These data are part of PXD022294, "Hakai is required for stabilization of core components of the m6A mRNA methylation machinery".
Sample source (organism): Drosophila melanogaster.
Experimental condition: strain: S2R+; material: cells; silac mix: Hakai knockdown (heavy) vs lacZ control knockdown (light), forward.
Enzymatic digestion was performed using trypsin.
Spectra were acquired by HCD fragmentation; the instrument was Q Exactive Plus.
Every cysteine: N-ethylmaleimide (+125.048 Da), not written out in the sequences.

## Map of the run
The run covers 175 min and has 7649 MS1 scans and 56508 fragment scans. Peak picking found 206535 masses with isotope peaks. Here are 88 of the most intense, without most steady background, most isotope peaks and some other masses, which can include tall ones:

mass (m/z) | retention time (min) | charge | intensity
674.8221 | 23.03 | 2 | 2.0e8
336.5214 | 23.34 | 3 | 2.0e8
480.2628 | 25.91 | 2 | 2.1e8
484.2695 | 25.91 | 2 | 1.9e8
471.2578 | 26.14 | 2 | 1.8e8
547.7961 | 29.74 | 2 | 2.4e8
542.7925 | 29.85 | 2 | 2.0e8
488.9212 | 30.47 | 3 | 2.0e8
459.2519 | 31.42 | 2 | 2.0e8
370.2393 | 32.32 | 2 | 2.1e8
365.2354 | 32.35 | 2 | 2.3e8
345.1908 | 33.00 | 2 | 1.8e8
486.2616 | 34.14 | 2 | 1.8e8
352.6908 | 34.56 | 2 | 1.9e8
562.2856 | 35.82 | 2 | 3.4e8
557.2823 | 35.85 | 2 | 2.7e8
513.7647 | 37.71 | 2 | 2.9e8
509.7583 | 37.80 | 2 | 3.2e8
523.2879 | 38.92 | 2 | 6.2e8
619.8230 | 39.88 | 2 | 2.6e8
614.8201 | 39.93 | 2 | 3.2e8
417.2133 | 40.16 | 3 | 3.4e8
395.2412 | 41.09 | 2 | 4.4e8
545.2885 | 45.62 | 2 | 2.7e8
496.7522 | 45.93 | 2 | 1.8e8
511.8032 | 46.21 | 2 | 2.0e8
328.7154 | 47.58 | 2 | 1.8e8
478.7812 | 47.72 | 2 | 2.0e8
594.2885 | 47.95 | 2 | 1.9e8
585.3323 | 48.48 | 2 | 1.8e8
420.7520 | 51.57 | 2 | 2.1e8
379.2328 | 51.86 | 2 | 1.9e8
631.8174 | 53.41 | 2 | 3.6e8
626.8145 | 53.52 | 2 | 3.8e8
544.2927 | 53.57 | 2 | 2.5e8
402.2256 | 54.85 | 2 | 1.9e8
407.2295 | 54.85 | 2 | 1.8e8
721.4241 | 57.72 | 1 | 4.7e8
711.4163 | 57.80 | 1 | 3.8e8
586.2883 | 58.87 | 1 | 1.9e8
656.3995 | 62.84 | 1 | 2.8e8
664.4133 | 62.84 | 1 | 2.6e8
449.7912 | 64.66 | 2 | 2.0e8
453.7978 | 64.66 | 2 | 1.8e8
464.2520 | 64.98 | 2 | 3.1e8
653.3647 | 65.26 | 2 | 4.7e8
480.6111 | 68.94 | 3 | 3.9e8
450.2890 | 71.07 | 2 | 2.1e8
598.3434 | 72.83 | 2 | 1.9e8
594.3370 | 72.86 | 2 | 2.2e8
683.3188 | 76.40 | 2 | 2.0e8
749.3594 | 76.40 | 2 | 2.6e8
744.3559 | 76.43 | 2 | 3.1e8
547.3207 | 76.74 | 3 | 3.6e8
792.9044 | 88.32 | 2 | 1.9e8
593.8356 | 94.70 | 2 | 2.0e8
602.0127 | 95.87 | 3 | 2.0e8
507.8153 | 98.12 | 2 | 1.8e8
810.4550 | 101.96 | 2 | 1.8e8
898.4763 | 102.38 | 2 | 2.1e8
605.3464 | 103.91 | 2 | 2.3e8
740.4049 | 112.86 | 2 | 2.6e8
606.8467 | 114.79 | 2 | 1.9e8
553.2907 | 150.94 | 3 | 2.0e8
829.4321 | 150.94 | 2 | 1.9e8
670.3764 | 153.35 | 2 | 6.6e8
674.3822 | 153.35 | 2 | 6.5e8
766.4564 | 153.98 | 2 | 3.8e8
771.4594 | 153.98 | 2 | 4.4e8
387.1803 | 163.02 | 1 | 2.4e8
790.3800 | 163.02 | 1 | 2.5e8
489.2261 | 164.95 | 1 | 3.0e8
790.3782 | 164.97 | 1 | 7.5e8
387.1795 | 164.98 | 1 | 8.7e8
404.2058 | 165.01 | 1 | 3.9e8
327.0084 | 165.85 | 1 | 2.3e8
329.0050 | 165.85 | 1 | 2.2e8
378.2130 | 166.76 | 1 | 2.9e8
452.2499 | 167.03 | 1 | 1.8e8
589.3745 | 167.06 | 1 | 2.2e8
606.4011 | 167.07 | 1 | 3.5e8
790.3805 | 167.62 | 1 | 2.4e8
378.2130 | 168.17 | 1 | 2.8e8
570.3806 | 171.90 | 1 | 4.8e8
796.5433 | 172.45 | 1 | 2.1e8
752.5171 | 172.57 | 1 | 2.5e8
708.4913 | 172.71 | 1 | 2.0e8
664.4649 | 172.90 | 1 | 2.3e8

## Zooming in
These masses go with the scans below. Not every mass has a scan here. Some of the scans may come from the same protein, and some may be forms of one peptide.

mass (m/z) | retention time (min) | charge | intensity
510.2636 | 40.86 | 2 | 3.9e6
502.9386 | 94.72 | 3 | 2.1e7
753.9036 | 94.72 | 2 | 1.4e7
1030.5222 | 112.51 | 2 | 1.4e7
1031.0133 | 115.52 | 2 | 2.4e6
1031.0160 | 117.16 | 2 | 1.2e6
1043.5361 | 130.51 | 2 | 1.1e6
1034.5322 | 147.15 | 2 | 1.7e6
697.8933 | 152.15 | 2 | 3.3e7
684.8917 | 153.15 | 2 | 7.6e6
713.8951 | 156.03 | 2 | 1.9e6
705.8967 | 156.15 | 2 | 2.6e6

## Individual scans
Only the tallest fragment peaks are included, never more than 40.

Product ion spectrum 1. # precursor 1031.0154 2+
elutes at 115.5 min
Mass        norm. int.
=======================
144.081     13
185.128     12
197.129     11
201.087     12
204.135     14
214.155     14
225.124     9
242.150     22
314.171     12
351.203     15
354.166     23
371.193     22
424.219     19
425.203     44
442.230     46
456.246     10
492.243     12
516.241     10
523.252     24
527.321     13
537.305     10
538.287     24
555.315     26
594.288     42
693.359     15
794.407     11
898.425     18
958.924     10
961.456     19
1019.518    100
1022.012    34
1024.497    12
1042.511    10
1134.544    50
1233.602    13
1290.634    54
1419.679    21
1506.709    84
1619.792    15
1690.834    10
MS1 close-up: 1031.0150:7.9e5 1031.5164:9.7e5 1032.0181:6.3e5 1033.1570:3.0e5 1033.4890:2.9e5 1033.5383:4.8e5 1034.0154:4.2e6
Sequence: QLEAISQ[+0.9840]GVDPQTVAGDFGK
ID confidence: secure
Source protein: Eukaryotic translation initiation factor 3 subunit L (eIF3l, Q9VTU4)
Assigned peaks: AI internal at 185.128, EA internal at 201.087, y2 at 204.135, a2 at 214.155, b2-NH3 at 225.124, b2 at 242.150, LEA internal at 314.171, y3 at 351.203, b3-NH3 at 354.166, b3 at 371.193, b4-H2O at 424.219, b4-NH3 at 425.203, b4 at 442.230, y5 at 523.252, a5 at 527.321, b5-H2O at 537.305, b5-NH3 at 538.287, b5 at 555.315, y6 at 594.288, y7 at 693.359, y8 at 794.407, y10 at 1019.518, precursor-H2O^2 at 1022.012, b10-H2O at 1024.497, b10 at 1042.511, y11 at 1134.544, y13 at 1290.634, y14 at 1419.679, y15 at 1506.709, y16 at 1619.792, y17 at 1690.834

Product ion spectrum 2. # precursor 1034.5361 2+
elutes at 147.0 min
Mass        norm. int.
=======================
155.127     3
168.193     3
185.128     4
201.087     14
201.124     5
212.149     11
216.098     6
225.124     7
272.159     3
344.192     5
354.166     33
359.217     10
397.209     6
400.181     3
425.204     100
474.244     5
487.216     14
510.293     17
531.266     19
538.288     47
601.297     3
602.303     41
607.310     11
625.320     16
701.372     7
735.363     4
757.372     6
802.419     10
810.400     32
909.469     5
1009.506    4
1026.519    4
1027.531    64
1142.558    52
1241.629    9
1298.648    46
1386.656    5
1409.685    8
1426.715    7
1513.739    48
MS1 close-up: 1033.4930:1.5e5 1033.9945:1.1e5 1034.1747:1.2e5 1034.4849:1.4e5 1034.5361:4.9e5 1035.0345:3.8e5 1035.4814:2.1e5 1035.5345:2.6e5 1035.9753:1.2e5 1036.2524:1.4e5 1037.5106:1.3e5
Sequence: QLEAISQGVDPQTVAGDFGK[+8.0142]
ID confidence: probable
Source protein: Eukaryotic translation initiation factor 3 subunit L (eIF3l, Q9VTU4)
Assigned peaks: y1 at 155.127, AI internal at 185.128, EA internal at 201.087, IS internal at 201.124, y2 at 212.149, SQ internal at 216.098, b2-NH3 at 225.124, AIS internal at 272.159, b3-NH3 at 354.166, y3 at 359.217, QGVD internal at 400.181, b4-NH3 at 425.204, y4 at 474.244, y5 at 531.266, b5-NH3 at 538.288, y6 at 602.303, b6-NH3 at 625.320, y7 at 701.372, y15^2 at 757.372, y8 at 802.419, b8-NH3 at 810.400, b9-NH3 at 909.469, y10 at 1027.531, y11 at 1142.558, y12 at 1241.629, y13 at 1298.648, y14-NH3 at 1409.685, y14 at 1426.715, y15 at 1513.739

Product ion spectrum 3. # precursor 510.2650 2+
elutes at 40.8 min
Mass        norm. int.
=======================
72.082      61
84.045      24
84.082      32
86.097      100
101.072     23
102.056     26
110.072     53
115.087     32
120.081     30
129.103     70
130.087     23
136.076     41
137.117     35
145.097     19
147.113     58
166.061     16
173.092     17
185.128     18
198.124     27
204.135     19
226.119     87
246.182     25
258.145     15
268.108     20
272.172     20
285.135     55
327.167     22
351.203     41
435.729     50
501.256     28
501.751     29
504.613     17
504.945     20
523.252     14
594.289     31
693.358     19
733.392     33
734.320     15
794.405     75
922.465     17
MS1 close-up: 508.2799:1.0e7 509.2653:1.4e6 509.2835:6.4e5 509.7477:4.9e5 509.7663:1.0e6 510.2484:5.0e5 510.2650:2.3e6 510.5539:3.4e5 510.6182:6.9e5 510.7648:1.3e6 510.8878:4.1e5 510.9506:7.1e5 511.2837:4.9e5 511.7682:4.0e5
Compared with scan 1, the neutral mass is about 1041.50 Da lighter. The peaks in common include scan 1's y2, y3, y5, y6, y7 and y8.
Sequence: PQTVAGDFGK
ID confidence: secure
Source protein: Eukaryotic translation initiation factor 3 subunit L (eIF3l, Q9VTU4)
Assigned peaks: Imm-V at 72.082, Imm-Q-NH3 at 84.045, Imm-K-NH3 at 84.082, Imm-Q at 101.072, Imm-F at 120.081, y1-H2O at 129.103, y1-NH3 at 130.087, y1 at 147.113, a2 at 198.124, y2 at 204.135, b2 at 226.119, b3 at 327.167, y3 at 351.203, precursor-H2O^2 at 501.256, precursor-NH3^2 at 501.751, y5 at 523.252, y6 at 594.289, y7 at 693.358, y8 at 794.405, y9 at 922.465

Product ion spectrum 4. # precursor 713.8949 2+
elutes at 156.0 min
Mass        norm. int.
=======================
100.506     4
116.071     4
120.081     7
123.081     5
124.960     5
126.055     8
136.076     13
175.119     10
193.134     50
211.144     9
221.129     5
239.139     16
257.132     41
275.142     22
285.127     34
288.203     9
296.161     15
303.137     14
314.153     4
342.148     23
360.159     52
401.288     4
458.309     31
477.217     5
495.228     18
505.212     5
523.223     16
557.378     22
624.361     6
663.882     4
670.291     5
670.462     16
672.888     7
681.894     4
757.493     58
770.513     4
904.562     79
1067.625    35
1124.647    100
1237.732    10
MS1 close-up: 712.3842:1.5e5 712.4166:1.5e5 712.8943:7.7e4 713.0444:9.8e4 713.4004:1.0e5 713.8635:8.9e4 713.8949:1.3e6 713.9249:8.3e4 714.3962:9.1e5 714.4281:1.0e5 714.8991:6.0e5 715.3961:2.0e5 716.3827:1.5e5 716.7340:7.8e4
Sequence: [+42.0106]-M[+15.9949]LGYFSLVGLLR
ID confidence: probable
Source protein: Eukaryotic translation initiation factor 3 subunit L (eIF3l, Q9VTU4)
Assigned peaks: Imm-F at 120.081, Imm-Y at 136.076, y1 at 175.119, b2-CH4SO at 239.139, a2 at 275.142, b2-H2O at 285.127, y2 at 288.203, b3-CH4SO at 296.161, b2 at 303.137, b3-H2O at 342.148, b3 at 360.159, y3 at 401.288, y4 at 458.309, a4 at 495.228, b4-H2O at 505.212, b4 at 523.223, y5 at 557.378, b5 at 670.291, y6 at 670.462, precursor-CH4SO^2 at 681.894, y7 at 757.493, y8 at 904.562, y9 at 1067.625, y10 at 1124.647, y11 at 1237.732

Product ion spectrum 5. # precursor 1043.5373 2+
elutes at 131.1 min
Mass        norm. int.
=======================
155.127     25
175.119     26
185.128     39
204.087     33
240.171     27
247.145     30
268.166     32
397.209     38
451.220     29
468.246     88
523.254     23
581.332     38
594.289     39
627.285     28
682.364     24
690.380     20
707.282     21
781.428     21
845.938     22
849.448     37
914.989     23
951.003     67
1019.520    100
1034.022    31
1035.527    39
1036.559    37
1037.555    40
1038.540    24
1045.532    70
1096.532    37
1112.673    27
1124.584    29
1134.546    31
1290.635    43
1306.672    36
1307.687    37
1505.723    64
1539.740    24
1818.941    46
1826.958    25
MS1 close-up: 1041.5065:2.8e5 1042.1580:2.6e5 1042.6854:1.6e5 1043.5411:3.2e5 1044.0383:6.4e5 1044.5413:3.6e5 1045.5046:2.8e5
Sequence: [+26.0157]-QLEAISQGVDPQTVAGDFGK
ID confidence: uncertain
Source protein: Eukaryotic translation initiation factor 3 subunit L (eIF3l, Q9VTU4), if the peptide is right
Assigned peaks: a2 at 240.171, b2 at 268.166, b3 at 397.209, b4-NH3 at 451.220, b4 at 468.246, y5 at 523.254, b5 at 581.332, y6 at 594.289, y10 at 1019.520, y11 at 1134.546, y13 at 1290.635, y15 at 1505.723

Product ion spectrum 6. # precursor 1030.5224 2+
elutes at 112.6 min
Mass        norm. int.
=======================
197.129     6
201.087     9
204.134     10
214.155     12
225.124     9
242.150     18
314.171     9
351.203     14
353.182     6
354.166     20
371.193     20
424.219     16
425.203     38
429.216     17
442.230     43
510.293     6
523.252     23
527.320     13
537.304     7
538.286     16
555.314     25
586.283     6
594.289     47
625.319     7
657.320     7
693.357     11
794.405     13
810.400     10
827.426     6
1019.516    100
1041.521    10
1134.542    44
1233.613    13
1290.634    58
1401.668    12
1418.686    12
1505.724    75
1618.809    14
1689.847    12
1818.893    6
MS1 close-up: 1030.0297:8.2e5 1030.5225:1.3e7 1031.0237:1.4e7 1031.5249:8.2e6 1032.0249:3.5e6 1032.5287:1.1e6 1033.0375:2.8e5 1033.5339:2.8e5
Compared with scan 1, this peptide measures about 0.99 Da lighter. The peaks in common include that scan's y3, y5, y6, y7, y8, y10, y11 and y13. Moved by the same mass: scan 1's b10 to 1041.521, y14 to 1418.686, y15 to 1505.724, y16 to 1618.809, y17 to 1689.847.
Sequence: QLEAISQGVDPQTVAGDFGK
ID confidence: secure
Source protein: Eukaryotic translation initiation factor 3 subunit L (eIF3l, Q9VTU4)
Assigned peaks: EA internal at 201.087, y2 at 204.134, a2 at 214.155, b2-NH3 at 225.124, b2 at 242.150, LEA internal at 314.171, y3 at 351.203, b3-H2O at 353.182, b3-NH3 at 354.166, b3 at 371.193, b4-H2O at 424.219, b4-NH3 at 425.203, b4 at 442.230, y5 at 523.252, a5 at 527.320, b5-H2O at 537.304, b5-NH3 at 538.286, b5 at 555.314, y6 at 594.289, b6-NH3 at 625.319, y7 at 693.357, y8 at 794.405, b8-NH3 at 810.400, b8 at 827.426, y10 at 1019.516, b10 at 1041.521, y11 at 1134.542, y12 at 1233.613, y13 at 1290.634, y14-NH3 at 1401.668, y14 at 1418.686, y15 at 1505.724, y16 at 1618.809, y17 at 1689.847, y18 at 1818.893

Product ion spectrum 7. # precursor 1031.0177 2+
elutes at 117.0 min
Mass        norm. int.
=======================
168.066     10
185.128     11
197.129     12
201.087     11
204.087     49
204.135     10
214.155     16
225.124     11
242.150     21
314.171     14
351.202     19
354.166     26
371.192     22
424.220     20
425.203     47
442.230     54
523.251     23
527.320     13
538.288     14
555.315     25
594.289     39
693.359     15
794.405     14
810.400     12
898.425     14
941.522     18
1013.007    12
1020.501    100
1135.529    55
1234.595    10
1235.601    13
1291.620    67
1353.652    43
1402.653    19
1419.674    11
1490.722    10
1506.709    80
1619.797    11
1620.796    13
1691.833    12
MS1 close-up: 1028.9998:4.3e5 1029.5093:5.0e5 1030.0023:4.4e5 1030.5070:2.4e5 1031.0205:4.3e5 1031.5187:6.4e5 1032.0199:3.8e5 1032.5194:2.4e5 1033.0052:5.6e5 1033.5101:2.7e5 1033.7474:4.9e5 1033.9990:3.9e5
Same precursor as scan 1. A modification may sit on another residue here, which would move the fragments between the two sites. Shared peaks include scan 1's y3, y5, y6, y7, y8, y14, y15 and y16.
Sequence: QLEAISQGVDPQ[+0.9840]TVAGDFGK
ID confidence: secure
Source protein: Eukaryotic translation initiation factor 3 subunit L (eIF3l, Q9VTU4)
Assigned peaks: AI internal at 185.128, EA internal at 201.087, y2 at 204.135, a2 at 214.155, b2-NH3 at 225.124, b2 at 242.150, LEA internal at 314.171, y3 at 351.202, b3-NH3 at 354.166, b3 at 371.192, b4-H2O at 424.220, b4-NH3 at 425.203, b4 at 442.230, y5 at 523.251, a5 at 527.320, b5-NH3 at 538.288, b5 at 555.315, y6 at 594.289, y7 at 693.359, y8 at 794.405, y16^2 at 810.400, y10 at 1020.501, y11 at 1135.529, y12 at 1234.595, y12 13C at 1235.601, y13 at 1291.620, y14-NH3 at 1402.653, y14 at 1419.674, y15 at 1506.709, y16 at 1619.797, y16 13C at 1620.796

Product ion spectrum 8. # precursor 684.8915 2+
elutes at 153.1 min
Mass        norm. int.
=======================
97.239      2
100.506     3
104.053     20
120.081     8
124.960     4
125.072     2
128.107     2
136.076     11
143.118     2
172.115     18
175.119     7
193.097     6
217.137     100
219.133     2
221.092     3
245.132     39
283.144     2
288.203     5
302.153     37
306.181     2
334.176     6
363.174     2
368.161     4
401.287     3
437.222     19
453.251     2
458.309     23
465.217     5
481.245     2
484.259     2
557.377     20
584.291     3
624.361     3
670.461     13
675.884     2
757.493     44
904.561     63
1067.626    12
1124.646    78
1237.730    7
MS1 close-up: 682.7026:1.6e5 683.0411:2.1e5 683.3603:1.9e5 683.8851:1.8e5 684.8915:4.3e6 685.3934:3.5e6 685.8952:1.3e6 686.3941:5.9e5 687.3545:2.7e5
Compared with scan 4, this peptide measures about 58.01 Da lighter. The peaks in common include scan 4's y4, y5, y6, y7, y8, y9, y10 and y11. Moved by the same mass: scan 4's b2 to 245.132, b3 to 302.153, b4 to 465.217.
Sequence: MLGYFSLVGLLR
ID confidence: secure
Source protein: Eukaryotic translation initiation factor 3 subunit L (eIF3l, Q9VTU4)
Assigned peaks: Imm-M at 104.053, Imm-F at 120.081, Imm-Y at 136.076, y1 at 175.119, GY-CO internal at 193.097, a2 at 217.137, GY internal at 221.092, b2 at 245.132, y2 at 288.203, b3 at 302.153, LGY internal at 334.176, GYF internal at 368.161, y3 at 401.287, a4 at 437.222, y4 at 458.309, b4 at 465.217, LGYF internal at 481.245, y5 at 557.377, y6 at 670.461, precursor-H2O^2 at 675.884, y7 at 757.493, y8 at 904.561, y9 at 1067.626, y10 at 1124.646, y11 at 1237.730

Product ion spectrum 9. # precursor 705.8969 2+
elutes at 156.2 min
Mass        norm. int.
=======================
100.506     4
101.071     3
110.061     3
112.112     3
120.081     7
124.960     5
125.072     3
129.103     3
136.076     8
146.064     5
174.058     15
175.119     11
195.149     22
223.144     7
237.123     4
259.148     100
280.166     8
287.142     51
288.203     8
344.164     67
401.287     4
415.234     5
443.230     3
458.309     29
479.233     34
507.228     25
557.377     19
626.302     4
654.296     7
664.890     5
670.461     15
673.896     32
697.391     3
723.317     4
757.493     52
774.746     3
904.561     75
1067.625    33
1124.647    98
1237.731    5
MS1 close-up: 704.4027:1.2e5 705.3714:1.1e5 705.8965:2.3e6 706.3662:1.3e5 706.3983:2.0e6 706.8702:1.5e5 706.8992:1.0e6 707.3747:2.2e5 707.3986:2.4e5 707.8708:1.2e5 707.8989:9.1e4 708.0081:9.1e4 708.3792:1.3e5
Compared with scan 4, this peptide measures about 16.00 Da lighter. The peaks in common include scan 4's y4, y5, y6, y7, y8, y9, y10 and y11. Shifted by that mass: that scan's b2 to 287.142, b3 to 344.164, b4 to 507.228, b5 to 654.296.
Sequence: [+26.0157]-M[+15.9949]LGYFSLVGLLR
ID confidence: probable
Source protein: Eukaryotic translation initiation factor 3 subunit L (eIF3l, Q9VTU4)
Assigned peaks: Imm-F at 120.081, Imm-Y at 136.076, a1 at 146.064, b1 at 174.058, y1 at 175.119, b2-CH4SO at 223.144, a2 at 259.148, b3-CH4SO at 280.166, b2 at 287.142, y2 at 288.203, b3 at 344.164, y3 at 401.287, b4-CH4SO at 443.230, y4 at 458.309, a4 at 479.233, b4 at 507.228, y5 at 557.377, a5 at 626.302, b5 at 654.296, y6 at 670.461, precursor-CH4SO^2 at 673.896, b6-H2O at 723.317, y7 at 757.493, y8 at 904.561, y9 at 1067.625, y10 at 1124.647, y11 at 1237.731

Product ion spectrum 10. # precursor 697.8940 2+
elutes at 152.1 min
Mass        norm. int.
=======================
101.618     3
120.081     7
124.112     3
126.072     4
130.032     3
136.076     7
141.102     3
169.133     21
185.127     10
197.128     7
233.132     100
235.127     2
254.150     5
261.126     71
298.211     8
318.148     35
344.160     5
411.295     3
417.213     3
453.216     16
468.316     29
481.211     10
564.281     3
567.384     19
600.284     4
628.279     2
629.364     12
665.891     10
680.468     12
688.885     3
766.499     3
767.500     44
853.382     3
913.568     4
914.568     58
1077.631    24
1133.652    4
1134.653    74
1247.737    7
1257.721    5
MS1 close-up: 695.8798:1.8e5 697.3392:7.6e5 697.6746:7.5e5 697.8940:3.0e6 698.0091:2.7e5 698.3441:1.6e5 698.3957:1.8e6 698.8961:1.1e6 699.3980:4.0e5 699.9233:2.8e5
Sequence: M[+15.9949]LGYFSLVGLLR[+10.0083]
ID confidence: secure
Source protein: Eukaryotic translation initiation factor 3 subunit L (eIF3l, Q9VTU4)
Assigned peaks: Imm-F at 120.081, Imm-Y at 136.076, y1 at 185.127, b2-CH4SO at 197.128, a2 at 233.132, b3-CH4SO at 254.150, b2 at 261.126, y2 at 298.211, b3 at 318.148, y3 at 411.295, b4-CH4SO at 417.213, a4 at 453.216, y4 at 468.316, b4 at 481.211, b5-CH4SO at 564.281, y5 at 567.384, a5 at 600.284, b5 at 628.279, precursor-CH4SO^2 at 665.891, y6 at 680.468, precursor-H2O^2 at 688.885, y7 at 767.500, y8 at 914.568, y9 at 1077.631, y10 at 1134.653, y11 at 1247.737

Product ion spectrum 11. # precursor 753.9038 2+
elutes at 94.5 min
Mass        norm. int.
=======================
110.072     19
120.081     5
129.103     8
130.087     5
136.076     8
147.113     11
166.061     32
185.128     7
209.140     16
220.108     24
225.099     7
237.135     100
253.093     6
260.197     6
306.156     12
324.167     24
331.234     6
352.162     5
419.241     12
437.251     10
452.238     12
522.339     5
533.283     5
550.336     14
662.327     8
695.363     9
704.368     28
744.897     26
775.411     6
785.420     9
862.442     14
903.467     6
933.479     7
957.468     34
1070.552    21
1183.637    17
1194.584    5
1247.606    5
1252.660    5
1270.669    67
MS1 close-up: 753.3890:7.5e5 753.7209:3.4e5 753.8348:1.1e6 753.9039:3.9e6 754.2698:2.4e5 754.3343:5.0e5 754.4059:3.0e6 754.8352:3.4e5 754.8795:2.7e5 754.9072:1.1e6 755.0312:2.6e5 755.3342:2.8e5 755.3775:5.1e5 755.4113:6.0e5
Sequence: VHSLLGDYYQAIK
ID confidence: secure
Source protein: Eukaryotic translation initiation factor 3 subunit L (eIF3l, Q9VTU4)
Assigned peaks: Imm-H at 110.072, y1-H2O at 129.103, y1-NH3 at 130.087, Imm-Y at 136.076, y1 at 147.113, AI internal at 185.128, a2 at 209.140, HS internal at 225.099, b2 at 237.135, y2 at 260.197, b3-H2O at 306.156, b3 at 324.167, y3 at 331.234, b4-H2O at 419.241, b4 at 437.251, a5 at 522.339, b5 at 550.336, y12-H2O^2 at 695.363, y12^2 at 704.368, precursor-H2O^2 at 744.897, y6 at 785.420, y8 at 957.468, y9 at 1070.552, y10 at 1183.637, b11 at 1247.606, y11-H2O at 1252.660, y11 at 1270.669

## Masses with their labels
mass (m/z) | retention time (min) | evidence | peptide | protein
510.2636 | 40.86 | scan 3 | PQTVAGDFGK | eIF3l
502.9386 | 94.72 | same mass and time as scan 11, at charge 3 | VHSLLGDYYQAIK | eIF3l
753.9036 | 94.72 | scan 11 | VHSLLGDYYQAIK | eIF3l
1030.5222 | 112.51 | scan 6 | QLEAISQGVDPQTVAGDFGK | eIF3l
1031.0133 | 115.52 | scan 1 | QLEAISQ[+0.9840]GVDPQTVAGDFGK | eIF3l
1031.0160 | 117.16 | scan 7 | QLEAISQGVDPQ[+0.9840]TVAGDFGK | eIF3l
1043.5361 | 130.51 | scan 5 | [+26.0157]-QLEAISQGVDPQTVAGDFGK (only a guess) | eIF3l, if the peptide is right
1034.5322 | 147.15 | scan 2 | QLEAISQGVDPQTVAGDFGK[+8.0142] | eIF3l
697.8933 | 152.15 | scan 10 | M[+15.9949]LGYFSLVGLLR[+10.0083] | eIF3l
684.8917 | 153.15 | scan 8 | MLGYFSLVGLLR | eIF3l
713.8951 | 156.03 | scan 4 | [+42.0106]-M[+15.9949]LGYFSLVGLLR | eIF3l
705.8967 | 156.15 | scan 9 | [+26.0157]-M[+15.9949]LGYFSLVGLLR | eIF3l

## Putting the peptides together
- Scans 1, 2, 3, 4, 6, 7, 8, 9, 10 and 11: 4 peptides of Eukaryotic translation initiation factor 3 subunit L (eIF3l, Q9VTU4). These scans cover residues 214-233 and 239-263 of its 539 residues. Scan 5 may belong here too.